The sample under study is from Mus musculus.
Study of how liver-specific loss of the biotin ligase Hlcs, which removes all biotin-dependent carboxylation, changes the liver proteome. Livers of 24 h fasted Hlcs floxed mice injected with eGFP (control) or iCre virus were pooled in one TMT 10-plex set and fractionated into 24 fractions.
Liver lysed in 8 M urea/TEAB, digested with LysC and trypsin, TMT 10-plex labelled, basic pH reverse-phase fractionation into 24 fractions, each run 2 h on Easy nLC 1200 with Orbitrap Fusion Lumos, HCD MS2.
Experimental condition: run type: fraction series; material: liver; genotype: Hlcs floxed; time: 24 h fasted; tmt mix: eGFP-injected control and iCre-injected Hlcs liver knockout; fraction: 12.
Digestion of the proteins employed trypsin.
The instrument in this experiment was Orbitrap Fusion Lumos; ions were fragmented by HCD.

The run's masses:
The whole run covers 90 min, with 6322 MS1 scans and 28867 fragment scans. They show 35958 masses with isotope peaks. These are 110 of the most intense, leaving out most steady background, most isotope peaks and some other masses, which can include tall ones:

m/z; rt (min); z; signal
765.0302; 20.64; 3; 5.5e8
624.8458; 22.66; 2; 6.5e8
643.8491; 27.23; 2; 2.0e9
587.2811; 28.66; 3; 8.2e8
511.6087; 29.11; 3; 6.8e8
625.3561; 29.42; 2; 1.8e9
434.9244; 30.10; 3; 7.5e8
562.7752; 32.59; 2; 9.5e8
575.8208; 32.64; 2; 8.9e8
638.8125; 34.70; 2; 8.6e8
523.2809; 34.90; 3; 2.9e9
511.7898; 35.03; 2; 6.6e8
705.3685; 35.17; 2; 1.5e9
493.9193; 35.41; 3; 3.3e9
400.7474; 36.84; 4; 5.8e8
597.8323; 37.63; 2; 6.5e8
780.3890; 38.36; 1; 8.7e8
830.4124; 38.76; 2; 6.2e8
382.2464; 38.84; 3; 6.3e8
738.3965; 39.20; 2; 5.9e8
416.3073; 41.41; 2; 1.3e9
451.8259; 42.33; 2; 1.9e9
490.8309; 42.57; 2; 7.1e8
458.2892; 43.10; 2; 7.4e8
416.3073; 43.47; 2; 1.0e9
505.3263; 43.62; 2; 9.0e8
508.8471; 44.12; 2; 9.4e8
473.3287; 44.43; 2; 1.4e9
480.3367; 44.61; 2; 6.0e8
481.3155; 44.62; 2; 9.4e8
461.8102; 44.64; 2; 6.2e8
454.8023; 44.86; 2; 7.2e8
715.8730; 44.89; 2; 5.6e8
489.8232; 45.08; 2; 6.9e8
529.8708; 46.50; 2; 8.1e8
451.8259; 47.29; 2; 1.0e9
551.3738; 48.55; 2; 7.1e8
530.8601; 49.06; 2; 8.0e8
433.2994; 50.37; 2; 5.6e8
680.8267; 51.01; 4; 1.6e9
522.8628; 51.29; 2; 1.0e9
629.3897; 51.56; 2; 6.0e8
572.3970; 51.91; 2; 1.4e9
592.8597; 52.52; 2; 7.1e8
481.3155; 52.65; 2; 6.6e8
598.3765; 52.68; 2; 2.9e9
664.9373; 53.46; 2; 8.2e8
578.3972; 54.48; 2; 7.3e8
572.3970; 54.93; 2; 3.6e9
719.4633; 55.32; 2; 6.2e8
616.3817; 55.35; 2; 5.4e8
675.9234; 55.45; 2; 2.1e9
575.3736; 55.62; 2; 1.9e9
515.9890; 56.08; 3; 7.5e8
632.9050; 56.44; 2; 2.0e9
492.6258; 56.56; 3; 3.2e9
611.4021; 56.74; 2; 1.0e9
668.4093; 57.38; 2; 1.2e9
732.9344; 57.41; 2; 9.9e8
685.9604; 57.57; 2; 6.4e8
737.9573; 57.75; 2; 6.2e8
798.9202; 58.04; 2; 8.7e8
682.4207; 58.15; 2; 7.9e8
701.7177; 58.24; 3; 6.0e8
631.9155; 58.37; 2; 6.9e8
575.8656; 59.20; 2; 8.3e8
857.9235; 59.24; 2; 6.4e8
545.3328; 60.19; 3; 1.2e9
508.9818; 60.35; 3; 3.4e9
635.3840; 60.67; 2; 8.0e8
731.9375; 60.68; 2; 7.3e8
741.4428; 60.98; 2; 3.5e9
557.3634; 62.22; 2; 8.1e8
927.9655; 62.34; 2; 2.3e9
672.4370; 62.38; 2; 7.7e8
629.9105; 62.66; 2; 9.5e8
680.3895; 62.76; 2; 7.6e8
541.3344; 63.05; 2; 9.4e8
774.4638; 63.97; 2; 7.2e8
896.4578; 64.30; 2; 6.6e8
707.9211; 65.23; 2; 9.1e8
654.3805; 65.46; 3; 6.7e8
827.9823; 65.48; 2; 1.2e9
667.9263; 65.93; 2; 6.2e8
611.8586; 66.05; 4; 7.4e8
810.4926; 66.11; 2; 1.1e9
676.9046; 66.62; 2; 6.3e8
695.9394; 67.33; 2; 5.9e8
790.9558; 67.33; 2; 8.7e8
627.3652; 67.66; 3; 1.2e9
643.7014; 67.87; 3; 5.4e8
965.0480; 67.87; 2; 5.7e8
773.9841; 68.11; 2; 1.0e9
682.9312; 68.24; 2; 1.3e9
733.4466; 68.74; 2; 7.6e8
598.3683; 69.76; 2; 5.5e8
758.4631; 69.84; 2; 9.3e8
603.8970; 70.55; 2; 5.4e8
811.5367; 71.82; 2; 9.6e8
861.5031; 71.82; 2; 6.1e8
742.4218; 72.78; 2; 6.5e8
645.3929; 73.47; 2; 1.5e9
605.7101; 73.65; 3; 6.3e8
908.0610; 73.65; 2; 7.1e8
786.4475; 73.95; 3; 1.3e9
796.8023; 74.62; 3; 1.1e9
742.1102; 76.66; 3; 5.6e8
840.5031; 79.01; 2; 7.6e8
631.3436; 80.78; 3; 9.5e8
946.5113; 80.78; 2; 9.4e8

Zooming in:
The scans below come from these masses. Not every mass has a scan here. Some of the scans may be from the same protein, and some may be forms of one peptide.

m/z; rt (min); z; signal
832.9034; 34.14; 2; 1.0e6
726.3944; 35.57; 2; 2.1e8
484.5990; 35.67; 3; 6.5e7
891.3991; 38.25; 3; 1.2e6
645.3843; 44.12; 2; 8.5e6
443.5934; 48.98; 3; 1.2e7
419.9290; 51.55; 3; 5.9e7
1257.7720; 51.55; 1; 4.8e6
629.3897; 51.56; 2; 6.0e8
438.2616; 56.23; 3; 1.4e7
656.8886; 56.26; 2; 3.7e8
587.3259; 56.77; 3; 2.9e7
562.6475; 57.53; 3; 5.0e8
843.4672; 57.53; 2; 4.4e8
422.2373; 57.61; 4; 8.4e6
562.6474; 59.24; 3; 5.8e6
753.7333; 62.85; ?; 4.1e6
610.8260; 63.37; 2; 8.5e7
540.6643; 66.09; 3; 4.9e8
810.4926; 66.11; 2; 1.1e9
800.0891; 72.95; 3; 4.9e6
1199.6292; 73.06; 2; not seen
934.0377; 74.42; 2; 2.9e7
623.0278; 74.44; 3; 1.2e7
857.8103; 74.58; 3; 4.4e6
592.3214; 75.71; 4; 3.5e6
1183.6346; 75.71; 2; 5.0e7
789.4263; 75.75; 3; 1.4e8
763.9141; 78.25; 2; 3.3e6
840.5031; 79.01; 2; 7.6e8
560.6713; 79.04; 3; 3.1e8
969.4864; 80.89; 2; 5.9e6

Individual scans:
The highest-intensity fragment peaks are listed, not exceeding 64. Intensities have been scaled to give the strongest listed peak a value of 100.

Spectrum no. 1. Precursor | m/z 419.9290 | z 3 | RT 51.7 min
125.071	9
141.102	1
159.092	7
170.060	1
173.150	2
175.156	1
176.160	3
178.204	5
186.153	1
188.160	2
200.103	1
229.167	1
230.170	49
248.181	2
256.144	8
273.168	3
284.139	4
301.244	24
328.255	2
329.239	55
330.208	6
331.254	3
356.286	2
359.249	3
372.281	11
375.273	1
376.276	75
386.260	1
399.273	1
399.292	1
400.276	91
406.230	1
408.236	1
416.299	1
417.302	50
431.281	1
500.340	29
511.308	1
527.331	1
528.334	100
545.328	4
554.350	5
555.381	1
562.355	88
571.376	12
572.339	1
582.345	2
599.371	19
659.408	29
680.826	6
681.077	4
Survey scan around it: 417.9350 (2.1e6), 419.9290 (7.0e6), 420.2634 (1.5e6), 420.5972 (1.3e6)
Explained peaks:
- y1 +K[TMT6plex], 376.276
- y2 +W, 562.355
- y3 +P, 659.408
- y3++, 330.208
- b1 +[TMT6plex]-V, 329.239
- b2 +A, 400.276
- b3 +Q, 528.334
- b4 +A, 599.371
- y1-NH3, 359.249
- y2-NH3, 545.328
- y2-NH3++, 273.168
- b3-NH3, 511.308
- b4-NH3, 582.345
- a1, 301.244
- a2, 372.281
- a3, 500.340
- a4, 571.376
- internal AQ, 200.103
- internal PW-CO, 256.144
- internal PW, 284.139
- Imm-W, 159.092
- whole tag, 230.170
Proposed sequence: [TMT6plex]-VAQAPWK[TMT6plex], very high, 99%
Source protein: Carbamoyl-phosphate synthase [ammonia], mitochondrial (Cps1, Q8C196)

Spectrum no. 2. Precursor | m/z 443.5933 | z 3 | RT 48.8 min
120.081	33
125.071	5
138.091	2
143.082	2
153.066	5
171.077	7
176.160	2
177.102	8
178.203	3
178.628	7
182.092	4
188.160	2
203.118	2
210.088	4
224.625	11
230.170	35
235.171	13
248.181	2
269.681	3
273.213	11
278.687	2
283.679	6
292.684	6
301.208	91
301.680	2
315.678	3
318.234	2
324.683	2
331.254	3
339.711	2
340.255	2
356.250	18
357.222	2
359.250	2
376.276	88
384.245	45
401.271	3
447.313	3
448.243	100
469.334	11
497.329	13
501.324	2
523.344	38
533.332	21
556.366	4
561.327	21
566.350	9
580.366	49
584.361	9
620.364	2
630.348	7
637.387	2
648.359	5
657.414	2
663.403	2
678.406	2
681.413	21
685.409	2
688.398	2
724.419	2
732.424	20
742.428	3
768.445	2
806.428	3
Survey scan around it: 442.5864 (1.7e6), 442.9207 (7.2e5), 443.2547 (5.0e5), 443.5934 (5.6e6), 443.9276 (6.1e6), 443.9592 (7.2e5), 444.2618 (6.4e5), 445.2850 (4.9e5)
Explained peaks:
- y1 +K[TMT6plex], 376.276
- y2 +F, 523.344
- y3 +G, 580.366
- y4 +T, 681.413
- y5 +S, 768.445
- b1 +[TMT6plex]-A, 301.208
- b2 +M[Oxidation], 448.243
- b3 +L, 561.327
- b4 +S, 648.359
- b6 +TG, 806.428
- y1-NH3, 359.250
- y4-H2O, 663.403
- b2-CH4SO, 384.245
- b3-CH4SO, 497.329
- b4-CH4SO, 584.361
- b4-H2O, 630.348
- b5-CH4SO, 685.409
- b6-CH4SO, 742.428
- a1, 273.213
- a3, 533.332
- a4, 620.364
- Imm-F, 120.081
- whole tag, 230.170
Proposed sequence: [TMT6plex]-AM[Oxidation]LSTGFK[TMT6plex], very high, 99%
Source protein: Carbamoyl-phosphate synthase [ammonia], mitochondrial (Cps1, Q8C196) (or a close relative)

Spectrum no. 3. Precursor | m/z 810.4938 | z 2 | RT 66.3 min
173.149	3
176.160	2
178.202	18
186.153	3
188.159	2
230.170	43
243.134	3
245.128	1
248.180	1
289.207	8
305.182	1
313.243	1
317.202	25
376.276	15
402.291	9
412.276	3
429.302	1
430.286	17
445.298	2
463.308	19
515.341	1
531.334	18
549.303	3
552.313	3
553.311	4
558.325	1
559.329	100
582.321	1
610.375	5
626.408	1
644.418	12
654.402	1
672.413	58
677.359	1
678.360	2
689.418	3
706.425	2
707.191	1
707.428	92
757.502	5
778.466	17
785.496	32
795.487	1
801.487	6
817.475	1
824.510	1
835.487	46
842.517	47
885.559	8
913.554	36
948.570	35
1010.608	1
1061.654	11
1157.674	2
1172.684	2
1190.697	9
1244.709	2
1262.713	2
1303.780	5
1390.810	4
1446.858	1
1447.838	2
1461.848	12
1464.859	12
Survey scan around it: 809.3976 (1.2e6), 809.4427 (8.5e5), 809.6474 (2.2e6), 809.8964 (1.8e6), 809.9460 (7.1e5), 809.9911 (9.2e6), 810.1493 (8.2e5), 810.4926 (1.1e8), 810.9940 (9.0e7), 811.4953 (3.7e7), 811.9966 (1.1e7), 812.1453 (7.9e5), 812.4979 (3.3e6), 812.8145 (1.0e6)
Explained peaks:
- y1 +K[TMT6plex], 376.276
- y2 +S, 463.308
- y3 +F, 610.375
- y4 +P, 707.428
- y5 +A, 778.466
- y6 +G, 835.487
- y7 +I, 948.570
- y8 +I, 1061.654
- y8++, 531.334
- y9 +E, 1190.697
- y10 +L, 1303.780
- b1 +[TMT6plex]-S, 317.202
- b2 +L, 430.286
- b3 +E, 559.329
- b4 +I, 672.413
- b5 +I, 785.496
- b6 +G, 842.517
- b7 +A, 913.554
- b8 +P, 1010.608
- b9 +F, 1157.674
- b10 +S, 1244.709
- y2-H2O, 445.298
- y4-H2O, 689.418
- y6-H2O, 817.475
- y9-H2O, 1172.684
- b2-H2O, 412.276
- b4-H2O, 654.402
- b6-H2O, 824.510
- a1, 289.207
- a2, 402.291
- a4, 644.418
- a5, 757.502
- a7, 885.559
- parent-H2O++, 801.487
- internal LE, 243.134
- internal PF, 245.128
- whole tag, 230.170
Proposed sequence: [TMT6plex]-SLEIIGAPFSK[TMT6plex], very high, 99%
Source protein: Arginase-1 (Arg1, Q61176)

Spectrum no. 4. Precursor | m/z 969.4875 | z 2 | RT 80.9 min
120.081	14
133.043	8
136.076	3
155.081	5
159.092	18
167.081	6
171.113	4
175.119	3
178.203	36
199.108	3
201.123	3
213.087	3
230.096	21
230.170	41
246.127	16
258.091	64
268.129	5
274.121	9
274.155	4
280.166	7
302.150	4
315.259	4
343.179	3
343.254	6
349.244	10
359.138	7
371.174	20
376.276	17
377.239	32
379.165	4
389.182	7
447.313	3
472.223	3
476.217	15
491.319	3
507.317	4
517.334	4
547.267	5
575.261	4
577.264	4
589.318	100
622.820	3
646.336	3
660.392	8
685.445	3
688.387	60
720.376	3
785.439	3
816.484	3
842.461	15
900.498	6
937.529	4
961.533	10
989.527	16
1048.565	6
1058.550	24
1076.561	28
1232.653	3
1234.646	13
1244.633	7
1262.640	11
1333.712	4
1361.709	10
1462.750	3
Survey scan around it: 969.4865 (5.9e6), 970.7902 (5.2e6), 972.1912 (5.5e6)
Explained peaks:
- y3 +C[Carbamidomethyl]IS, 379.165
- y4 +P, 476.217
- y5 +T, 577.264
- b1 +[TMT6plex]-F, 377.239
- b3 +PD, 589.318
- b4 +V, 688.387
- b5 +P, 785.439
- b6 +G, 842.461
- b7 +F, 989.527
- b8 +S, 1076.561
- b9 +W, 1262.640
- b10 +V, 1361.709
- b11 +T, 1462.750
- y2-H2O, 201.123
- b8-H2O, 1058.550
- b9-H2O, 1244.633
- a1, 349.244
- a4, 660.392
- a7, 961.533
- a8, 1048.565
- a9, 1234.646
- a10, 1333.712
- internal PG, 155.081
- internal TP-CO, 171.113
- internal TP, 199.108
- internal PD, 213.087
- internal PC[Carbamidomethyl]-CO, 230.096
- internal PC[Carbamidomethyl], 258.091
- internal SW, 274.121
- internal PGF, 302.150
- internal TPC[Carbamidomethyl], 359.138
- internal PC[Carbamidomethyl]I, 371.174
- internal PGFS, 389.182
- internal TPC[Carbamidomethyl]I, 472.223
- internal PGFSW, 575.261
- Imm-F, 120.081
- Imm-C(cam), 133.043
- Imm-W, 159.092
- whole tag, 230.170
Proposed sequence: [TMT6plex]-FPDVPGFSWVTPC[Carbamidomethyl]IS, very high, 99%
Source protein: Arginase-1 (Arg1, Q61176)

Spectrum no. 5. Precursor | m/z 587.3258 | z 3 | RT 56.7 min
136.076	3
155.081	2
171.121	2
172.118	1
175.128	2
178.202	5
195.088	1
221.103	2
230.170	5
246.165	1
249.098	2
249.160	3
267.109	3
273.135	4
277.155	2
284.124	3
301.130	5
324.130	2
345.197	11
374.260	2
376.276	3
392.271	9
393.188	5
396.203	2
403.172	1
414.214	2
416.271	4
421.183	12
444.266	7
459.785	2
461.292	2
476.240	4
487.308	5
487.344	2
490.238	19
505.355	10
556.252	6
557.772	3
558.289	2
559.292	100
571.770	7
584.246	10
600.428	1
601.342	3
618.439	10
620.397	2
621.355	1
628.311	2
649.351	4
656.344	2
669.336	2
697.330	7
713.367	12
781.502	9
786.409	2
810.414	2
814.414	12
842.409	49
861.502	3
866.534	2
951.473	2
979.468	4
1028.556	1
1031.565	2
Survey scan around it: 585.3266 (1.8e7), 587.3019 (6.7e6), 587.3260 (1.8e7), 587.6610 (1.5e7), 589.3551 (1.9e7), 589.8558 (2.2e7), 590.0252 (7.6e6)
Explained peaks: -
Proposed sequence: none found

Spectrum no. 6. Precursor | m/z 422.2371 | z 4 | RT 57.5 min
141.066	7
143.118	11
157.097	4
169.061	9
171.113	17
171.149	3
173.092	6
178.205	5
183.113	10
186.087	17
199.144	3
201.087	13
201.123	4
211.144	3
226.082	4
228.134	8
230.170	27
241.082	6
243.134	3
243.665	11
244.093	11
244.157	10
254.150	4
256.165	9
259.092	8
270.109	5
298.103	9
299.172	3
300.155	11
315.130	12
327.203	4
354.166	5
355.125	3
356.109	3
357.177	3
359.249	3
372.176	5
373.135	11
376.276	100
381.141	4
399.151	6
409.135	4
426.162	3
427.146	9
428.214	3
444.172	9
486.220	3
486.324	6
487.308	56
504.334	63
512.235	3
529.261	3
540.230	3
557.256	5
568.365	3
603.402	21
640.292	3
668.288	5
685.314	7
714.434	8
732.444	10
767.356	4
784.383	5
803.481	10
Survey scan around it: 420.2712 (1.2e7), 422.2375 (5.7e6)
Explained peaks:
- y1 +K[TMT6plex], 376.276
- y2 +Q, 504.334
- y3 +V, 603.402
- y4 +E, 732.444
- y5 +A, 803.481
- b2 +AN, 186.087
- b3 +E, 315.130
- b4 +E, 444.172
- b5 +L, 557.256
- b7 +AG, 685.314
- b8 +V, 784.383
- y1-NH3, 359.249
- y2-H2O, 486.324
- y2-NH3, 487.308
- y2-NH3++, 244.157
- y4-H2O, 714.434
- b2-NH3, 169.061
- b3-NH3, 298.103
- b4-H2O, 426.162
- b4-NH3, 427.146
- b5-NH3, 540.230
- b7-NH3, 668.288
- b8-NH3, 767.356
- a5, 529.261
- internal VA-CO, 143.118
- internal GV, 157.097
- internal VA, 171.113
- internal VV-CO, 171.149
- internal AE-CO, 173.092
- internal VV, 199.144
- internal AE, 201.087
- internal NE-H2O, 226.082
- internal VQ, 228.134
- internal EE-H2O, 241.082
- internal EL, 243.134
- internal NE, 244.093
- internal GVV, 256.165
- internal EE, 259.092
- internal VAE, 300.155
- internal AGVV, 327.203
- internal EEL-H2O, 354.166
- internal NEE-H2O, 355.125
- internal EVQ, 357.177
- internal EEL, 372.176
- internal NEE, 373.135
- internal AEVQ, 428.214
- internal NEEL, 486.220
- whole tag, 230.170
Proposed sequence: ANEELAGVVAEVQK[TMT6plex], very high, 99%
Source protein: Arginase-1 (Arg1, Q61176)

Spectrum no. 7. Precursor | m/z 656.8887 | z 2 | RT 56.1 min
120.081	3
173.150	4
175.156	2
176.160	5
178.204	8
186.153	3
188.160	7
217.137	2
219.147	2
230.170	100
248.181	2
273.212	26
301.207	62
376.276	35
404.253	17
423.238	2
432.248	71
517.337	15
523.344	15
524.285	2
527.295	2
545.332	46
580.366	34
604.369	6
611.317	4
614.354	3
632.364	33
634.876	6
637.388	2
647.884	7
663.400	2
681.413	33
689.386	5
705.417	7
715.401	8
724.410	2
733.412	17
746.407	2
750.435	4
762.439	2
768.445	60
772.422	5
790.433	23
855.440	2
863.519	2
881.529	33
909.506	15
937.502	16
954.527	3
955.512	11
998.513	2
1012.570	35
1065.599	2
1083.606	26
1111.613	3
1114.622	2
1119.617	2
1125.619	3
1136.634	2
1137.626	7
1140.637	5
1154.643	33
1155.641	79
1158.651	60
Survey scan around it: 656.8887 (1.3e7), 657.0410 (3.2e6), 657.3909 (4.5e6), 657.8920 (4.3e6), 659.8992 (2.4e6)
Against scan 2, this peptide measures about 16.00 Da lighter. The peaks in common include that scan's b1, y1, y2, y3, y4 and y5. Moved by the same mass: scan 2's b2 to 432.248, b3 to 545.332, b4 to 632.364, b6 to 790.433.
Explained peaks:
- y1 +K[TMT6plex], 376.276
- y2 +F, 523.344
- y3 +G, 580.366
- y4 +T, 681.413
- y5 +S, 768.445
- y6 +L, 881.529
- y7 +M, 1012.570
- b1 +[TMT6plex]-A, 301.207
- b2 +M, 432.248
- b3 +L, 545.332
- b4 +S, 632.364
- b5 +T, 733.412
- b6 +G, 790.433
- b7 +F, 937.502
- y4-H2O, 663.400
- y5-H2O, 750.435
- y6-H2O, 863.519
- b4-H2O, 614.354
- b5-H2O, 715.401
- b6-H2O, 772.422
- a1, 273.212
- a2, 404.253
- a3, 517.337
- a4, 604.369
- a5, 705.417
- a6, 762.439
- a7, 909.506
- parent-H2O++, 647.884
- Imm-F, 120.081
- whole tag, 230.170
Proposed sequence: [TMT6plex]-AMLSTGFK[TMT6plex], very high, 99%
Source protein: Carbamoyl-phosphate synthase [ammonia], mitochondrial (Cps1, Q8C196) (or a close relative)

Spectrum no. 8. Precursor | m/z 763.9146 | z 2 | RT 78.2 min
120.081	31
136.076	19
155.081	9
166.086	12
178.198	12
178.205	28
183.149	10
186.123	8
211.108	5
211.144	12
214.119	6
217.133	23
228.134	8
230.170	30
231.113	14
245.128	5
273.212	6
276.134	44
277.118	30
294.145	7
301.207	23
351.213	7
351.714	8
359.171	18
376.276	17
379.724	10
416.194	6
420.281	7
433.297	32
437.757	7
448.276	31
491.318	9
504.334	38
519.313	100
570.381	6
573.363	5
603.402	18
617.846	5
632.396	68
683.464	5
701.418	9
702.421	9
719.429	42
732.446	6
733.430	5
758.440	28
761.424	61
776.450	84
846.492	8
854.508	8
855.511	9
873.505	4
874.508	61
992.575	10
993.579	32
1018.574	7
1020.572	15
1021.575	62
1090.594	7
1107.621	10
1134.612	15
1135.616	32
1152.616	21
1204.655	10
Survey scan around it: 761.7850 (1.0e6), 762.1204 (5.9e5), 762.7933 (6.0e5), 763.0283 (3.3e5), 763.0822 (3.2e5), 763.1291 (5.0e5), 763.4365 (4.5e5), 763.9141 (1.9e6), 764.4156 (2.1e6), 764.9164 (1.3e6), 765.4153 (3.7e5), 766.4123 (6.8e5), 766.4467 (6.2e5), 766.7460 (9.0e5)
Explained peaks:
- y1 +F, 166.086
- y2 +Q, 294.145
- b1 +[TMT6plex]-A, 301.207
- b2 +F, 448.276
- b3 +A, 519.313
- b4 +I, 632.396
- b5 +S, 719.429
- b6 +G, 776.450
- b7 +P, 873.505
- b8 +F, 1020.572
- b9 +N, 1134.612
- y2-H2O, 276.134
- y2-NH3, 277.118
- b5-H2O, 701.418
- b6-H2O, 758.440
- a1, 273.212
- a2, 420.281
- a3, 491.318
- a8, 992.575
- internal GP, 155.081
- internal NV-CO, 186.123
- internal NV, 214.119
- internal PF-CO, 217.133
- internal VQ, 228.134
- internal PF, 245.128
- internal PFN, 359.171
- internal GPFN, 416.194
- Imm-F, 120.081
- whole tag, 230.170
Proposed sequence: [TMT6plex]-AFAISGPFNVQF, very high, 99%
Source protein: Carbamoyl-phosphate synthase [ammonia], mitochondrial (Cps1, Q8C196)

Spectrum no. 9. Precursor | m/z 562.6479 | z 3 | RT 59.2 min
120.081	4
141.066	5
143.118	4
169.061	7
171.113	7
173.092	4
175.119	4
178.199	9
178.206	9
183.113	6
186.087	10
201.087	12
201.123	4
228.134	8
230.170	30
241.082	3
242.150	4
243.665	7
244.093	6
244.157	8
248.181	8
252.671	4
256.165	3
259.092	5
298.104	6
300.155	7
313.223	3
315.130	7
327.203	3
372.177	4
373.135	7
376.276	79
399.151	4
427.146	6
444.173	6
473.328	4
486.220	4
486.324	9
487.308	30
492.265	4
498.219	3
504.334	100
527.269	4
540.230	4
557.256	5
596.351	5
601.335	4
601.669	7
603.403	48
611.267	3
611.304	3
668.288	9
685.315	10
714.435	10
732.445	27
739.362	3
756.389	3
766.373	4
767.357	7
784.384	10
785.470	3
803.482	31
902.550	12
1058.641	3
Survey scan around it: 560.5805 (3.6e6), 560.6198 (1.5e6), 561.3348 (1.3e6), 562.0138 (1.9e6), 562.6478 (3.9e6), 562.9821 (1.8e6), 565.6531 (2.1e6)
The same neutral mass as scan 6, in a different charge state, but 2 min later. Recurring here: that scan's b5, b7, b8, y1, y2, y3, y4 and y5.
Explained peaks:
- y1 +K[TMT6plex], 376.276
- y2 +Q, 504.334
- y2++, 252.671
- y3 +V, 603.403
- y4 +E, 732.445
- y5 +A, 803.482
- y6 +V, 902.550
- y8 +GV, 1058.641
- b2 +AN, 186.087
- b3 +E, 315.130
- b4 +E, 444.173
- b5 +L, 557.256
- b7 +AG, 685.315
- b8 +V, 784.384
- y2-H2O, 486.324
- y2-NH3, 487.308
- y2-NH3++, 244.157
- y4-H2O, 714.435
- y5-H2O, 785.470
- b2-NH3, 169.061
- b3-NH3, 298.104
- b4-NH3, 427.146
- b5-NH3, 540.230
- b6-NH3, 611.267
- b7-NH3, 668.288
- b8-H2O, 766.373
- b8-NH3, 767.357
- a8, 756.389
- internal VA-CO, 143.118
- internal VA, 171.113
- internal AE-CO, 173.092
- internal AE, 201.087
- internal VQ, 228.134
- internal EE-H2O, 241.082
- internal LAG, 242.150
- internal NE, 244.093
- internal GVV, 256.165
- internal EE, 259.092
- internal VAE, 300.155
- internal AGVV, 327.203
- internal EEL, 372.177
- internal NEE, 373.135
- internal NEEL, 486.220
- whole tag, 230.170
Proposed sequence: ANEELAGVVAEVQK[TMT6plex], very high, 99%
Source protein: Arginase-1 (Arg1, Q61176)

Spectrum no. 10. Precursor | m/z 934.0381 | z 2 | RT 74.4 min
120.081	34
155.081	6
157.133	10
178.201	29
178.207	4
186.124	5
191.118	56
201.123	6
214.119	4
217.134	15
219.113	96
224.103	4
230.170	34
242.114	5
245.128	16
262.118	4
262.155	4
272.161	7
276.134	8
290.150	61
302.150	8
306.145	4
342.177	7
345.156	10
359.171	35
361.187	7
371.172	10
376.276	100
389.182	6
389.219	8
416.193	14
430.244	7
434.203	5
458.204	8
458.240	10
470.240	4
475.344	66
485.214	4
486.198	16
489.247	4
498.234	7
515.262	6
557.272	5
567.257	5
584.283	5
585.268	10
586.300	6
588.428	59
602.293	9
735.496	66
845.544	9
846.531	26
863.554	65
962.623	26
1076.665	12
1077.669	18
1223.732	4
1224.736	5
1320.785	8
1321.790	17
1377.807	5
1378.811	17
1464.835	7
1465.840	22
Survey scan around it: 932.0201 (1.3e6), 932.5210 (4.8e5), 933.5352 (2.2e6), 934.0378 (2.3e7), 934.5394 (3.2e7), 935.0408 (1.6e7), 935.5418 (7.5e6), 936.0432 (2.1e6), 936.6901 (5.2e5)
Explained peaks:
- y1 +K[TMT6plex], 376.276
- y2 +V, 475.344
- y3 +L, 588.428
- y4 +F, 735.496
- y5 +Q, 863.554
- y6 +V, 962.623
- y7 +N, 1076.665
- y8 +F, 1223.732
- y9 +P, 1320.785
- y10 +G, 1377.807
- y11 +S, 1464.835
- b2 +AF, 219.113
- b3 +A, 290.150
- y5-NH3, 846.531
- a2, 191.118
- a3, 262.155
- internal GP, 155.081
- internal NV-CO, 186.124
- internal IS, 201.123
- internal NV, 214.119
- internal PF-CO, 217.134
- internal SGP-H2O, 224.103
- internal SGP, 242.114
- internal PF, 245.128
- internal FN, 262.118
- internal AIS, 272.161
- internal QF, 276.134
- internal GPF, 302.150
- internal NVQ, 342.177
- internal PFN, 359.171
- internal FNV, 361.187
- internal SGPF, 389.182
- internal QFL, 389.219
- internal GPFN, 416.193
- internal PFNV, 458.240
- internal FNVQ, 489.247
- internal PFNVQ, 586.300
- Imm-F, 120.081
- whole tag, 230.170
- y8 M+1, 1224.736
Proposed sequence: AFAISGPFNVQFLVK[TMT6plex], very high, 99%
Source protein: Carbamoyl-phosphate synthase [ammonia], mitochondrial (Cps1, Q8C196)

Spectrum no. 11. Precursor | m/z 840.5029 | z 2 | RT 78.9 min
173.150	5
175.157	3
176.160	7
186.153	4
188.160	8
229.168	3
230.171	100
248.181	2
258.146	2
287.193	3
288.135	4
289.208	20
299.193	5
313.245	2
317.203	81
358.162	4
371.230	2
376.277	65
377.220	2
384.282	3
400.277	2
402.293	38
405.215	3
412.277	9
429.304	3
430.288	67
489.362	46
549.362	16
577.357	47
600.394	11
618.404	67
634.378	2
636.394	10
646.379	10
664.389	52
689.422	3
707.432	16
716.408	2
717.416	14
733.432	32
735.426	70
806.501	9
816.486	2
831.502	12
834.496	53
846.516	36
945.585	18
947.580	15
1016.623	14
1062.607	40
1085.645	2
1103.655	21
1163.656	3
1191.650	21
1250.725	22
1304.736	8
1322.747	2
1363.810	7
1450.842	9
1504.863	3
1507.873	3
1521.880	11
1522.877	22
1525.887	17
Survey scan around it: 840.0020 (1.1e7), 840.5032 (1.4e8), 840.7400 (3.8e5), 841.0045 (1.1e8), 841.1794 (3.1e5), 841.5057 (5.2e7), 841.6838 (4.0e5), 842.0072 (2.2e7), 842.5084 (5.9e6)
Explained peaks:
- y1 +K[TMT6plex], 376.277
- y2 +L, 489.362
- y3 +E, 618.404
- y4 +D, 733.432
- y5 +L, 846.516
- y6 +V, 945.585
- y7 +A, 1016.623
- y8 +S, 1103.655
- y9 +F, 1250.725
- y10 +I, 1363.810
- b1 +[TMT6plex]-S, 317.203
- b2 +I, 430.288
- b3 +F, 577.357
- b4 +S, 664.389
- b5 +A, 735.426
- b6 +V, 834.496
- b7 +L, 947.580
- b8 +D, 1062.607
- b9 +E, 1191.650
- b10 +L, 1304.736
- y3-H2O, 600.394
- y4-NH3, 716.408
- y8-H2O, 1085.645
- b2-H2O, 412.277
- b4-H2O, 646.379
- b5-H2O, 717.416
- b6-H2O, 816.486
- a1, 289.208
- a2, 402.293
- a3, 549.362
- a4, 636.394
- a5, 707.432
- a6, 806.501
- a9, 1163.656
- parent-H2O++, 831.502
- internal SAV, 258.146
- internal LDE, 358.162
- internal SAVL, 371.230
- internal FSAV, 405.215
- whole tag, 230.171
Proposed sequence: [TMT6plex]-SIFSAVLDELK[TMT6plex], very high, 99%
Source protein: Carbamoyl-phosphate synthase [ammonia], mitochondrial (Cps1, Q8C196)

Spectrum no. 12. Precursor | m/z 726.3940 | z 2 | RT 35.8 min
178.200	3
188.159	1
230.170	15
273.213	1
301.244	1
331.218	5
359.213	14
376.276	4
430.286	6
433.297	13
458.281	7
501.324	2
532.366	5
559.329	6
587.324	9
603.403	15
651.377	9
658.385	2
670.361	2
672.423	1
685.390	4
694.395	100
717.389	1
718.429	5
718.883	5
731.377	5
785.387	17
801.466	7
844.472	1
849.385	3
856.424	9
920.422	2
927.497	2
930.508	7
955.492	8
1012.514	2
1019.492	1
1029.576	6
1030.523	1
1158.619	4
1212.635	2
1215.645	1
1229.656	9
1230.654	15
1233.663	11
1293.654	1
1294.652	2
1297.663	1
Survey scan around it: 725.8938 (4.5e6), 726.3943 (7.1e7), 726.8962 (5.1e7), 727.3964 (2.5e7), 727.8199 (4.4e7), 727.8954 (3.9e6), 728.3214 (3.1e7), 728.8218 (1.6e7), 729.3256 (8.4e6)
Explained peaks:
- y1 +K[TMT6plex], 376.276
- y2 +G, 433.297
- y3 +V, 532.366
- y4 +A, 603.403
- y5 +D, 718.429
- b1 +[TMT6plex]-E, 359.213
- b2 +V, 458.281
- b3 +E, 587.324
- b5 +M[Oxidation]D, 849.385
- b6 +A, 920.422
- b7 +V, 1019.492
- y6-CH4SO, 801.466
- y7-CH4SO, 930.508
- y8-CH4SO, 1029.576
- b4-CH4SO, 670.361
- b5-CH4SO, 785.387
- b6-CH4SO, 856.424
- b7-CH4SO, 955.492
- b8-CH4SO, 1012.514
- a1, 331.218
- a2, 430.286
- a3, 559.329
- parent-CH4SO++, 694.395
- parent-H2O++, 717.389
- whole tag, 230.170
Proposed sequence: [TMT6plex]-EVEM[Oxidation]DAVGK[TMT6plex], very high, 99%
Source protein: Carbamoyl-phosphate synthase [ammonia], mitochondrial (Cps1, Q8C196)

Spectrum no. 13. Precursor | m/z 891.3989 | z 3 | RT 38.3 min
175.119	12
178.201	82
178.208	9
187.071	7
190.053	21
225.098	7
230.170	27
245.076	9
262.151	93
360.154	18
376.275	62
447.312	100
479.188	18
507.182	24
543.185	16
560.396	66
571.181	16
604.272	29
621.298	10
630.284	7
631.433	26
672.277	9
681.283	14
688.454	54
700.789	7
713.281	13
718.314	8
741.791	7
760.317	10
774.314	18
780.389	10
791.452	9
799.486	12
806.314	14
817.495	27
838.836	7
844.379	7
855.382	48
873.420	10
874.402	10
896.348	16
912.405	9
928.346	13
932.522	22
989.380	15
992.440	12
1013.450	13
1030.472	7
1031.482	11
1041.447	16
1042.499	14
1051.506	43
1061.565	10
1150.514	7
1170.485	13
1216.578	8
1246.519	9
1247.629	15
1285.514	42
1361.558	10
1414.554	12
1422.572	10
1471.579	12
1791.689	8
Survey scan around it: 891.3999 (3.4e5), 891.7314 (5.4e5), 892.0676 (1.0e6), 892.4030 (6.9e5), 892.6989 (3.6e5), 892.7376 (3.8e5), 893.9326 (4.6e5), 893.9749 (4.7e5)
Explained peaks:
- y1 +K[TMT6plex], 376.275
- y2 +A, 447.312
- y3 +L, 560.396
- y4 +A, 631.433
- y5 +G, 688.454
- y6 +E, 817.495
- y7 +D, 932.522
- y8 +E, 1061.565
- y10 +GE, 1247.629
- y17++, 1051.506
- b1 +[Acetyl]-M[Oxidation], 190.053
- b4 +EDH, 571.181
- b11++, 713.281
- b12++ +G, 741.791
- b13++ +E, 806.314
- b15++ +ED, 928.346
- y6-H2O, 799.486
- y17-H2O++, 1042.499
- b4-CH4SO, 507.182
- b11-CH4SO, 1361.558
- b15-CH4SO, 1791.689
- a4, 543.185
- internal GE, 187.071
- internal ED, 245.076
- internal EDHP, 479.188
- whole tag, 230.170
Proposed sequence: [Acetyl]-M[Oxidation]EDHPVREEEDGEEDEGALAK[TMT6plex], very high, 99%
Source protein: RILP-like protein 2 (Rilpl2, Q99LE1)

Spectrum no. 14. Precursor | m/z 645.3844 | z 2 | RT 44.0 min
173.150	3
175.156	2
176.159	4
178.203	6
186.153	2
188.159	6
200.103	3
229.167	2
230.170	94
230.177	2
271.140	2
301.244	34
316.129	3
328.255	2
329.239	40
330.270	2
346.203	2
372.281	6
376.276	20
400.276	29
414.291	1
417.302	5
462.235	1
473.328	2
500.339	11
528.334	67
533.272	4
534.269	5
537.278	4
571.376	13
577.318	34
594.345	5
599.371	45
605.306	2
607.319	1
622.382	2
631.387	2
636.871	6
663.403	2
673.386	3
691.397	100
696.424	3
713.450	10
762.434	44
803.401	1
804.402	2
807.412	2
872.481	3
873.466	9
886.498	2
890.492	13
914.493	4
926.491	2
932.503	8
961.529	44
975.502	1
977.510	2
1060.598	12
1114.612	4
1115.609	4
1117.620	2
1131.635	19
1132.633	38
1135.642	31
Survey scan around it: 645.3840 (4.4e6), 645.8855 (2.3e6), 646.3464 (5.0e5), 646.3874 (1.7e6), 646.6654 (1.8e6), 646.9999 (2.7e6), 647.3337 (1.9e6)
Against scan 1, this peptide measures about 31.99 Da heavier. Recurring here: scan 1's b1, b2, b3, b4 and y1. Shifted by that mass: scan 1's y2 to 594.345, y3 to 691.397.
Explained peaks:
- y1 +K[TMT6plex], 376.276
- y2 +W[Dioxidation], 594.345
- y3 +P, 691.397
- y4 +A, 762.434
- y5 +Q, 890.492
- y6 +A, 961.529
- b1 +[TMT6plex]-V, 329.239
- b2 +A, 400.276
- b3 +Q, 528.334
- b4 +A, 599.371
- b5 +P, 696.424
- b6 +W[Dioxidation], 914.493
- y2-NH3, 577.318
- y3-H2O, 673.386
- y5-NH3, 873.466
- a1, 301.244
- a2, 372.281
- a3, 500.339
- a4, 571.376
- a6, 886.498
- parent-NH3++, 636.871
- internal AQ, 200.103
- internal AQA, 271.140
- internal PW[Dioxidation], 316.129
- whole tag, 230.170
Proposed sequence: [TMT6plex]-VAQAPW[Dioxidation]K[TMT6plex], high, 90%
Source protein: Carbamoyl-phosphate synthase [ammonia], mitochondrial (Cps1, Q8C196)

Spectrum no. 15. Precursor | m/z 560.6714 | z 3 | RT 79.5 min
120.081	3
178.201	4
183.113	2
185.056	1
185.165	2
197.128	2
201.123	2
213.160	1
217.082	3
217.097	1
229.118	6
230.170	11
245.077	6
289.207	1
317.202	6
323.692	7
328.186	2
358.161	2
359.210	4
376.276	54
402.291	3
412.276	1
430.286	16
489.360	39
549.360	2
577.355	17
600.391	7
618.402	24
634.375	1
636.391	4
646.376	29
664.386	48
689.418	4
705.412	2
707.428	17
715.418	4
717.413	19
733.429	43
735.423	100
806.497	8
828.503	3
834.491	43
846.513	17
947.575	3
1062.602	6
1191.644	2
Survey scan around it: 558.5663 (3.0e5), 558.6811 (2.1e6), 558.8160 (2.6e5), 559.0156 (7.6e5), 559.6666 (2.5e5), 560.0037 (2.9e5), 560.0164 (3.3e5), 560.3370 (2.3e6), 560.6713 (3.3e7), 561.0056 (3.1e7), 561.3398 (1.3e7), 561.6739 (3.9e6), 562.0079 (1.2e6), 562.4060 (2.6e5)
Same neutral mass as scan 11, in a different charge state. The peaks in common include that scan's b7, b8, b9, y1, y2, y3, y4 and y5.
Explained peaks:
- y1 +K[TMT6plex], 376.276
- y2 +L, 489.360
- y3 +E, 618.402
- y4 +D, 733.429
- y5 +L, 846.513
- b1 +[TMT6plex]-S, 317.202
- b2 +I, 430.286
- b3 +F, 577.355
- b4 +S, 664.386
- b5 +A, 735.423
- b6 +V, 834.491
- b7 +L, 947.575
- b8 +D, 1062.602
- b9 +E, 1191.644
- y3-H2O, 600.391
- y4-H2O, 715.418
- y5-H2O, 828.503
- b2-H2O, 412.276
- b4-H2O, 646.376
- b5-H2O, 717.413
- a1, 289.207
- a2, 402.291
- a3, 549.360
- a4, 636.391
- a5, 707.428
- a6, 806.497
- internal VL-CO, 185.165
- internal LD-CO, 201.123
- internal VL, 213.160
- internal DE-CO, 217.082
- internal LD, 229.118
- internal DE, 245.077
- internal VLD, 328.186
- internal LDE, 358.161
- Imm-F, 120.081
- whole tag, 230.170
Proposed sequence: [TMT6plex]-SIFSAVLDELK[TMT6plex], very high, 99%
Source protein: Carbamoyl-phosphate synthase [ammonia], mitochondrial (Cps1, Q8C196)

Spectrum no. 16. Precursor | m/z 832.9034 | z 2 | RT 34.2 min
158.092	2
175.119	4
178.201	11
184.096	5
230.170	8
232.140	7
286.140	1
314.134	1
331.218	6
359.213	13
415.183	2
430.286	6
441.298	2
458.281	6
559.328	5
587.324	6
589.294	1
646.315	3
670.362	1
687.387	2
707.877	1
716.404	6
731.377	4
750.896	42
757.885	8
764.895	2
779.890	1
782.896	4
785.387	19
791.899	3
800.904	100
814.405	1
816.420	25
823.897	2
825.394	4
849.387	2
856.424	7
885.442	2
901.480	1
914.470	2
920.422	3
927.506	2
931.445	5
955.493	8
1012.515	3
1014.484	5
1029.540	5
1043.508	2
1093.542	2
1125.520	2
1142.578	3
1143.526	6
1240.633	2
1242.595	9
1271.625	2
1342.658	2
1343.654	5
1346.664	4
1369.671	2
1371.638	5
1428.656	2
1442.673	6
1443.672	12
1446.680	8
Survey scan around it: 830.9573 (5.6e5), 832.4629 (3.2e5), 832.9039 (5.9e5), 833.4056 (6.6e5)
Against scan 12, this peptide measures about 213.02 Da heavier. The peaks in common include that scan's b1, b2, b3, b5 and b6. Moved by the same mass: scan 12's y1 to 589.294 (y4 here), y2 to 646.315 (y5 here), y4 to 816.420 (y7 here), y5 to 931.445 (y8 here).
Explained peaks:
- y1 +R, 175.119
- y2 +G, 232.140
- y4 +K[Succinyl]E, 589.294
- y5 +G, 646.315
- y7 +AV, 816.420
- y8 +D, 931.445
- b1 +[TMT6plex]-E, 359.213
- b2 +V, 458.281
- b3 +E, 587.324
- b5 +M[Oxidation]D, 849.387
- b6 +A, 920.422
- y1-NH3, 158.092
- y9-CH4SO, 1014.484
- y10-CH4SO, 1143.526
- y11-CH4SO, 1242.595
- b4-CH4SO, 670.362
- b5-CH4SO, 785.387
- b6-CH4SO, 856.424
- b7-CH4SO, 955.493
- b8-CH4SO, 1012.515
- b9-CH4SO, 1240.633
- b10-CH4SO, 1369.671
- a1, 331.218
- a2, 430.286
- a3, 559.328
- parent-CH4SO++, 800.904
- parent-H2O++, 823.897
- internal DAV, 286.140
- internal GK[Succinyl]E, 415.183
- whole tag, 230.170
Proposed sequence: [TMT6plex]-EVEM[Oxidation]DAVGK[Succinyl]EGR, high, 90%
Source protein: Carbamoyl-phosphate synthase [ammonia], mitochondrial (Cps1, Q8C196)

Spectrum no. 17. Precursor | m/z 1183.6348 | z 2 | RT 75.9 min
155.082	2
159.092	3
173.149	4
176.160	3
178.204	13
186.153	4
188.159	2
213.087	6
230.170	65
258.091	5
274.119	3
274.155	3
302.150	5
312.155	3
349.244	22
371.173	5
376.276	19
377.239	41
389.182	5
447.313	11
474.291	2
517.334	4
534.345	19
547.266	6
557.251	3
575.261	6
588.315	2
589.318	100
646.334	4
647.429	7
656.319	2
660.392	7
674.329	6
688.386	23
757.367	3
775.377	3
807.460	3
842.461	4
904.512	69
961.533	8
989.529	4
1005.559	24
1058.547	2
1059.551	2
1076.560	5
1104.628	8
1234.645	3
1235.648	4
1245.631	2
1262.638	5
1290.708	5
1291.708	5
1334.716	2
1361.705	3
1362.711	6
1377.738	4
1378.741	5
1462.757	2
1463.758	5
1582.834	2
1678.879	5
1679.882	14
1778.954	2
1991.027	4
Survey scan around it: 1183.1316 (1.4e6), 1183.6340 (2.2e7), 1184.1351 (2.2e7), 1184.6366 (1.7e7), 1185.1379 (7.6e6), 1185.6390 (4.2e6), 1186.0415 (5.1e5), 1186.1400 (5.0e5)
Against scan 4, the neutral mass is about 428.29 Da heavier. Shared peaks include that scan's b3, b4, b6, b7, b8, b9, b10 and b11. Shifted by that mass: scan 4's y3 to 807.460 (y5 here), y4 to 904.512 (y6 here), y5 to 1005.559 (y7 here).
Explained peaks:
- y1 +K[TMT6plex], 376.276
- y2 +A, 447.313
- y3 +S, 534.345
- y4 +I, 647.429
- y5 +C[Carbamidomethyl], 807.460
- y6 +P, 904.512
- y7 +T, 1005.559
- y8 +V, 1104.628
- y9 +W, 1290.708
- y10 +S, 1377.738
- y13 +PGF, 1678.879
- b1 +[TMT6plex]-F, 377.239
- b2 +P, 474.291
- b3 +D, 589.318
- b4 +V, 688.386
- b6 +PG, 842.461
- b7 +F, 989.529
- b8 +S, 1076.560
- b9 +W, 1262.638
- b10 +V, 1361.705
- b11 +T, 1462.757
- b8-H2O, 1058.547
- a1, 349.244
- a4, 660.392
- a7, 961.533
- a9, 1234.645
- internal PG, 155.082
- internal PD, 213.087
- internal PC[Carbamidomethyl], 258.091
- internal SW, 274.119
- internal PGF, 302.150
- internal PDV, 312.155
- internal PC[Carbamidomethyl]I, 371.173
- internal PGFS, 389.182
- internal PGFSW, 575.261
- internal PGFSWV, 674.329
- Imm-W, 159.092
- whole tag, 230.170
- b8-H2O M+1, 1059.551
- a9 M+1, 1235.648
- y9 M+1, 1291.708
- y10 M+1, 1378.741
Proposed sequence: [TMT6plex]-FPDVPGFSWVTPC[Carbamidomethyl]ISAK[TMT6plex], very high, 99%
Source protein: Arginase-1 (Arg1, Q61176)

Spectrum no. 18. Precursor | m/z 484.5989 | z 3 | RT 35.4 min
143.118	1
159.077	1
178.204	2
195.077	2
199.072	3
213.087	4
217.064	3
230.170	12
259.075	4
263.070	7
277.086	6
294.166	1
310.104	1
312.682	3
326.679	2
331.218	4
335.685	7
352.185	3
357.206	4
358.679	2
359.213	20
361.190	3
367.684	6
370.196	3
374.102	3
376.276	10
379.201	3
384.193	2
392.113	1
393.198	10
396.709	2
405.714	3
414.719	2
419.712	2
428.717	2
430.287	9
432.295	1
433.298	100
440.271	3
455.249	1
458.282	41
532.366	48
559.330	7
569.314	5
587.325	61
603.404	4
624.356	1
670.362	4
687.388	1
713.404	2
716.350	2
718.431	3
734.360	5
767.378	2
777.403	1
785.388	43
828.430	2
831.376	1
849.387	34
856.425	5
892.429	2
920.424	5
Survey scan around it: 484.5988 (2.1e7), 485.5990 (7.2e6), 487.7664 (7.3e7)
The same neutral mass as scan 12, at another charge and at about the same time. The peaks in common include that scan's b3, b5, b6, y1, y2, y3, y4 and y5.
Explained peaks:
- y1 +K[TMT6plex], 376.276
- y2 +G, 433.298
- y3 +V, 532.366
- y4 +A, 603.404
- y5 +D, 718.431
- b1 +[TMT6plex]-E, 359.213
- b2 +V, 458.282
- b3 +E, 587.325
- b4 +M[Oxidation], 734.360
- b5 +D, 849.387
- b6 +A, 920.424
- b2-H2O, 440.271
- b3-H2O, 569.314
- b4-CH4SO, 670.362
- b4-H2O, 716.350
- b5-CH4SO, 785.388
- b5-H2O, 831.376
- b6-CH4SO, 856.425
- a1, 331.218
- a2, 430.287
- a3, 559.330
- a6, 892.429
- internal EM[Oxidation]-H2O, 259.075
- internal M[Oxidation]D, 263.070
- internal EM[Oxidation], 277.086
- internal EM[Oxidation]D-H2O, 374.102
- internal EM[Oxidation]D, 392.113
- whole tag, 230.170
Proposed sequence: [TMT6plex]-EVEM[Oxidation]DAVGK[TMT6plex], very high, 99%
Source protein: Carbamoyl-phosphate synthase [ammonia], mitochondrial (Cps1, Q8C196)

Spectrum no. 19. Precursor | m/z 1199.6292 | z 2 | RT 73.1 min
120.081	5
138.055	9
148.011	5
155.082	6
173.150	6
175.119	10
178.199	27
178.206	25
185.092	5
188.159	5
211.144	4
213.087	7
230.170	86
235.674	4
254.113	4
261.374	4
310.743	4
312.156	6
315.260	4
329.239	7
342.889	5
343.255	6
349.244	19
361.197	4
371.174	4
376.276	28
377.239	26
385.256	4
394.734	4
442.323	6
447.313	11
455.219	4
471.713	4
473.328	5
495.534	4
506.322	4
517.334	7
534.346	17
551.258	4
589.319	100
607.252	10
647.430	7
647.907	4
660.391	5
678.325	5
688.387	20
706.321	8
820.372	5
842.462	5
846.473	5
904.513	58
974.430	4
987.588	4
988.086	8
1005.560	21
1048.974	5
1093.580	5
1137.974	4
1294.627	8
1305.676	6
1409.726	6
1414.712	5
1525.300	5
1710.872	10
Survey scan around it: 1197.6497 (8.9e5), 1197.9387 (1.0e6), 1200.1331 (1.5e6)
Against scan 17, this peptide measures about 31.99 Da heavier. Shared peaks include that scan's b4, b6, y1, y2, y3, y4, y6 and y7. Shifted by that mass: scan 17's b9 to 1294.627, y10 to 1409.726, y13 to 1710.872.
Explained peaks:
- y1 +K[TMT6plex], 376.276
- y2 +A, 447.313
- y3 +S, 534.346
- y4 +I, 647.430
- y6 +PC[Carbamidomethyl], 904.513
- y7 +T, 1005.560
- y10 +SW[Dioxidation]V, 1409.726
- y13 +PGF, 1710.872
- b1 +[TMT6plex]-F, 377.239
- b3 +PD, 589.319
- b4 +V, 688.387
- b6 +PG, 842.462
- b9 +FSW[Dioxidation], 1294.627
- y9-NH3, 1305.676
- a1, 349.244
- a4, 660.391
- internal PG, 155.082
- internal PD-CO, 185.092
- internal PD, 213.087
- internal PDV, 312.156
- internal PC[Carbamidomethyl]I, 371.174
- internal PGFSW[Dioxidation], 607.252
- internal PGFSW[Dioxidation]V, 706.321
- Imm-F, 120.081
- whole tag, 230.170
Proposed sequence: [TMT6plex]-FPDVPGFSW[Dioxidation]VTPC[Carbamidomethyl]ISAK[TMT6plex], high, 90%
Source protein: Arginase-1 (Arg1, Q61176)

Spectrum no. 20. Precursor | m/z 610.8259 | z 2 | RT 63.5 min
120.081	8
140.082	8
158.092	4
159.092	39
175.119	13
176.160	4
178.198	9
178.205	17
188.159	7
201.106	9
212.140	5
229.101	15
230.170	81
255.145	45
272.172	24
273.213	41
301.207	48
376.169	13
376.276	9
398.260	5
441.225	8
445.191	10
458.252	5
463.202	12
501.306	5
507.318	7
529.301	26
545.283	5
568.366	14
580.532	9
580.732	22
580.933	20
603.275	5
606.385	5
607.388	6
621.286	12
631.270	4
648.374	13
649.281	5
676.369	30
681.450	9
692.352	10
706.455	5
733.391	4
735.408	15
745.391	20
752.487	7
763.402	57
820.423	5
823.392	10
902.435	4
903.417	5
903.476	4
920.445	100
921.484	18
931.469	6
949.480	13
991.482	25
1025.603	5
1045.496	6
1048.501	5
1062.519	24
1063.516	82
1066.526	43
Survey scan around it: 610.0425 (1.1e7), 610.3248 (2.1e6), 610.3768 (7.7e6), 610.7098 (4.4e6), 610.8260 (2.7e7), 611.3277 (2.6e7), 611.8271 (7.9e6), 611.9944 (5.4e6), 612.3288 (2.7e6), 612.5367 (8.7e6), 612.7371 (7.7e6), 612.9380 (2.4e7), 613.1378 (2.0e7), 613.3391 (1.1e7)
Explained peaks:
- y1 +R, 175.119
- y2 +P, 272.172
- y3 +W, 458.252
- y4 +S, 545.283
- y5 +F, 692.352
- y6 +M, 823.392
- y7 +P, 920.445
- b1 +[TMT6plex]-A, 301.207
- b2 +P, 398.260
- b3 +M, 529.301
- b4 +F, 676.369
- b5 +S, 763.402
- b6 +W, 949.480
- y1-NH3, 158.092
- y2-NH3, 255.145
- y3-NH3, 441.225
- y7-H2O, 902.435
- y7-NH3, 903.417
- b5-H2O, 745.391
- b6-H2O, 931.469
- a1, 273.213
- a3, 501.306
- a4, 648.374
- a5, 735.408
- a6, 921.484
- internal PM-CO, 201.106
- internal PM, 229.101
- internal PMF, 376.169
- internal PMFS, 463.202
- internal PMFSW, 649.281
- Imm-F, 120.081
- Imm-W, 159.092
- whole tag, 230.170
Proposed sequence: [TMT6plex]-APMFSWPR, very high, 99%
Source protein: Carbamoyl-phosphate synthase [ammonia], mitochondrial (Cps1, Q8C196)
Likely also present: [TMT6plex]-LGPALATGNVVVMK[TMT6plex], 3+, precursor 610.04. Ions: y1 376.276, y2 507.318, b4 568.366, y3 606.385, b5 681.450, b6 752.487

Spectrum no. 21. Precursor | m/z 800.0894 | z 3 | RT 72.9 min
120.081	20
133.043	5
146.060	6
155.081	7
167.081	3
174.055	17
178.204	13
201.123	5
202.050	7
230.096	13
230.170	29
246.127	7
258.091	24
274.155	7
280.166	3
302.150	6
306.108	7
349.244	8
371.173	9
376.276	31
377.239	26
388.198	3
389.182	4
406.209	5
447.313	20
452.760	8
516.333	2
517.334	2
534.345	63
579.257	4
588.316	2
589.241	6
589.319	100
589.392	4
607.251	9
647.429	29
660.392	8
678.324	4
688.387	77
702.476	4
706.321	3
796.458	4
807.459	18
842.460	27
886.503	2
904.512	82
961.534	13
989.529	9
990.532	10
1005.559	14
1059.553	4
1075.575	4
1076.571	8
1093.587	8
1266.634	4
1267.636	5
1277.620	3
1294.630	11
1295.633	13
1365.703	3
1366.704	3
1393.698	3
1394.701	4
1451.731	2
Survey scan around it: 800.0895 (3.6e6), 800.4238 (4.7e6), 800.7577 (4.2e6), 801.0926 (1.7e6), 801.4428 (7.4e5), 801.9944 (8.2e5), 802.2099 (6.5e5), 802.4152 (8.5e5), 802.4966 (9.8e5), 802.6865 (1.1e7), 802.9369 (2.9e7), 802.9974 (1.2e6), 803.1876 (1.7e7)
Same neutral mass as scan 19, at another charge and at about the same time. Recurring here: that scan's b6, b9, y1, y2, y3, y4, y6 and y7.
Explained peaks:
- y1 +K[TMT6plex], 376.276
- y2 +A, 447.313
- y3 +S, 534.345
- y4 +I, 647.429
- y5 +C[Carbamidomethyl], 807.459
- y6 +P, 904.512
- y6++, 452.760
- y7 +T, 1005.559
- b1 +[TMT6plex]-F, 377.239
- b3 +PD, 589.319
- b4 +V, 688.387
- b6 +PG, 842.460
- b7 +F, 989.529
- b8 +S, 1076.571
- b9 +W[Dioxidation], 1294.630
- b10 +V, 1393.698
- y3-H2O, 516.333
- y6-H2O, 886.503
- a1, 349.244
- a4, 660.392
- a7, 961.534
- a9, 1266.634
- a10, 1365.703
- internal PG, 155.081
- internal VT, 201.123
- internal PC[Carbamidomethyl]-CO, 230.096
- internal PC[Carbamidomethyl], 258.091
- internal PGF, 302.150
- internal SW[Dioxidation], 306.108
- internal PC[Carbamidomethyl]I, 371.173
- internal PGFS, 389.182
- internal PGFSW[Dioxidation], 607.251
- internal PGFSW[Dioxidation]V, 706.321
- Imm-F, 120.081
- Imm-C(cam), 133.043
- whole tag, 230.170
- b7 M+1, 990.532
- a9 M+1, 1267.636
- b9 M+1, 1295.633
- a10 M+1, 1366.704
- b10 M+1, 1394.701
Proposed sequence: [TMT6plex]-FPDVPGFSW[Dioxidation]VTPC[Carbamidomethyl]ISAK[TMT6plex], high, 90%
Source protein: Arginase-1 (Arg1, Q61176)

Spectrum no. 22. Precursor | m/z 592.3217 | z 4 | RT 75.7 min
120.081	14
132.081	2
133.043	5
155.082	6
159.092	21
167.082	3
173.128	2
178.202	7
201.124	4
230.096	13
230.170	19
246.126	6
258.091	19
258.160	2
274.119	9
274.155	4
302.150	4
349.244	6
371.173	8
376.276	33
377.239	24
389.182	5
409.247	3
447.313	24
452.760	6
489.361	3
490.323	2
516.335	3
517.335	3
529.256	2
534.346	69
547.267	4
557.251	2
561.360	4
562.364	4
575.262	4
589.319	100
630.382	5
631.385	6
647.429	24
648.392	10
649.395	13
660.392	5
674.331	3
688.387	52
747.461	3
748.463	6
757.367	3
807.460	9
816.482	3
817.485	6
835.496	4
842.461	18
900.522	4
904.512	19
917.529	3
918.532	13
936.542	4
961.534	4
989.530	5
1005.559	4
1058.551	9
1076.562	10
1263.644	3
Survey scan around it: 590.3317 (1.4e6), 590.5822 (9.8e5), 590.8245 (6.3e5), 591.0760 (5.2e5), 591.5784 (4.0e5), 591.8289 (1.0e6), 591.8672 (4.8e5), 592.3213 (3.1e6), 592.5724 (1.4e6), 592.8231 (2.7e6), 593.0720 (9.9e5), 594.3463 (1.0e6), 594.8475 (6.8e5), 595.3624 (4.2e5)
The same neutral mass as scan 17, at another charge and at about the same time. Recurring here: that scan's b8, y1, y2, y3, y4, y5, y6 and y7.
Explained peaks:
- y1 +K[TMT6plex], 376.276
- y2 +A, 447.313
- y3 +S, 534.346
- y4 +I, 647.429
- y5 +C[Carbamidomethyl], 807.460
- y6 +P, 904.512
- y6++, 452.760
- y7 +T, 1005.559
- b1 +[TMT6plex]-F, 377.239
- b3 +PD, 589.319
- b4 +V, 688.387
- b6 +PG, 842.461
- b7 +F, 989.530
- b8 +S, 1076.562
- y3-H2O, 516.335
- b8-H2O, 1058.551
- a1, 349.244
- a4, 660.392
- a7, 961.534
- internal PG, 155.082
- internal VT-CO, 173.128
- internal VT, 201.124
- internal PC[Carbamidomethyl]-CO, 230.096
- internal SW-CO, 246.126
- internal PC[Carbamidomethyl], 258.091
- internal SW, 274.119
- internal PGF, 302.150
- internal PC[Carbamidomethyl]I, 371.173
- internal PGFS, 389.182
- internal PGFSW, 575.262
- internal PGFSWV, 674.331
- Imm-F, 120.081
- Imm-C(cam), 133.043
- Imm-W, 159.092
- whole tag, 230.170
Proposed sequence: [TMT6plex]-FPDVPGFSWVTPC[Carbamidomethyl]ISAK[TMT6plex], very high, 99%
Source protein: Arginase-1 (Arg1, Q61176)

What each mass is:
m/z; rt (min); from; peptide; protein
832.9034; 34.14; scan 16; [TMT6plex]-EVEM[Oxidation]DAVGK[Succinyl]EGR; Cps1
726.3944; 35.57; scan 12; [TMT6plex]-EVEM[Oxidation]DAVGK[TMT6plex]; Cps1
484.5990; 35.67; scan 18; [TMT6plex]-EVEM[Oxidation]DAVGK[TMT6plex]; Cps1
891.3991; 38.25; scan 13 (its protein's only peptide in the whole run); [Acetyl]-M[Oxidation]EDHPVREEEDGEEDEGALAK[TMT6plex]; Rilpl2 (rests on one peptide)
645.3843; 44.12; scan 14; [TMT6plex]-VAQAPW[Dioxidation]K[TMT6plex]; Cps1
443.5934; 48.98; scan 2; [TMT6plex]-AM[Oxidation]LSTGFK[TMT6plex]; Cps1 (or a close relative)
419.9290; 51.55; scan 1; [TMT6plex]-VAQAPWK[TMT6plex]; Cps1
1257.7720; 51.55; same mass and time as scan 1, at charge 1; [TMT6plex]-VAQAPWK[TMT6plex]; Cps1
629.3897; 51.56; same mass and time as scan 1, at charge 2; [TMT6plex]-VAQAPWK[TMT6plex]; Cps1
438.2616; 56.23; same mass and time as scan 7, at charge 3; [TMT6plex]-AMLSTGFK[TMT6plex]; Cps1 (or a close relative)
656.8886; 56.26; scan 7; [TMT6plex]-AMLSTGFK[TMT6plex]; Cps1 (or a close relative)
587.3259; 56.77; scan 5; not assigned; -
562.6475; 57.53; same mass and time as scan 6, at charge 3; ANEELAGVVAEVQK[TMT6plex]; Arg1
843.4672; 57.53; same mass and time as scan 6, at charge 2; ANEELAGVVAEVQK[TMT6plex]; Arg1
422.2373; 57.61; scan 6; ANEELAGVVAEVQK[TMT6plex]; Arg1
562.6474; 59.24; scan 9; ANEELAGVVAEVQK[TMT6plex]; Arg1
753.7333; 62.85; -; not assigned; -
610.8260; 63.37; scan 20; [TMT6plex]-APMFSWPR; Cps1
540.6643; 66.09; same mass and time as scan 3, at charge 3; [TMT6plex]-SLEIIGAPFSK[TMT6plex]; Arg1
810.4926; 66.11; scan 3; [TMT6plex]-SLEIIGAPFSK[TMT6plex]; Arg1
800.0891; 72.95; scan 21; [TMT6plex]-FPDVPGFSW[Dioxidation]VTPC[Carbamidomethyl]ISAK[TMT6plex]; Arg1
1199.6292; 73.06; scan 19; [TMT6plex]-FPDVPGFSW[Dioxidation]VTPC[Carbamidomethyl]ISAK[TMT6plex]; Arg1
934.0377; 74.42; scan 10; AFAISGPFNVQFLVK[TMT6plex]; Cps1
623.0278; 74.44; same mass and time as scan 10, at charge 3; AFAISGPFNVQFLVK[TMT6plex]; Cps1
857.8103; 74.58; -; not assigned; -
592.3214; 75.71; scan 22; [TMT6plex]-FPDVPGFSWVTPC[Carbamidomethyl]ISAK[TMT6plex]; Arg1
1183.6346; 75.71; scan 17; [TMT6plex]-FPDVPGFSWVTPC[Carbamidomethyl]ISAK[TMT6plex]; Arg1
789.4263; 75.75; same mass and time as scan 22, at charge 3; [TMT6plex]-FPDVPGFSWVTPC[Carbamidomethyl]ISAK[TMT6plex]; Arg1
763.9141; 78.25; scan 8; [TMT6plex]-AFAISGPFNVQF; Cps1
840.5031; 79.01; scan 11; [TMT6plex]-SIFSAVLDELK[TMT6plex]; Cps1
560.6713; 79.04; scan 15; [TMT6plex]-SIFSAVLDELK[TMT6plex]; Cps1
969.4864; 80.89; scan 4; [TMT6plex]-FPDVPGFSWVTPC[Carbamidomethyl]IS; Arg1

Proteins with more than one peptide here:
- Scans 1, 2, 7, 8, 10, 11, 12, 14, 15, 16, 18 and 20: 8 peptides of Carbamoyl-phosphate synthase [ammonia], mitochondrial (Cps1, Q8C196). These scans cover residues 1090-1107, 1175-1186, 1233-1247, 1310-1317 and 1349-1356 of its 1500 residues. 1 of the peptides could also come from a close relative.
- Scans 3, 4, 6, 9, 17, 19, 21 and 22: 4 peptides of Arginase-1 (Arg1, Q61176). These scans cover residues 7-17, 76-89 and 156-172 of its 323 residues.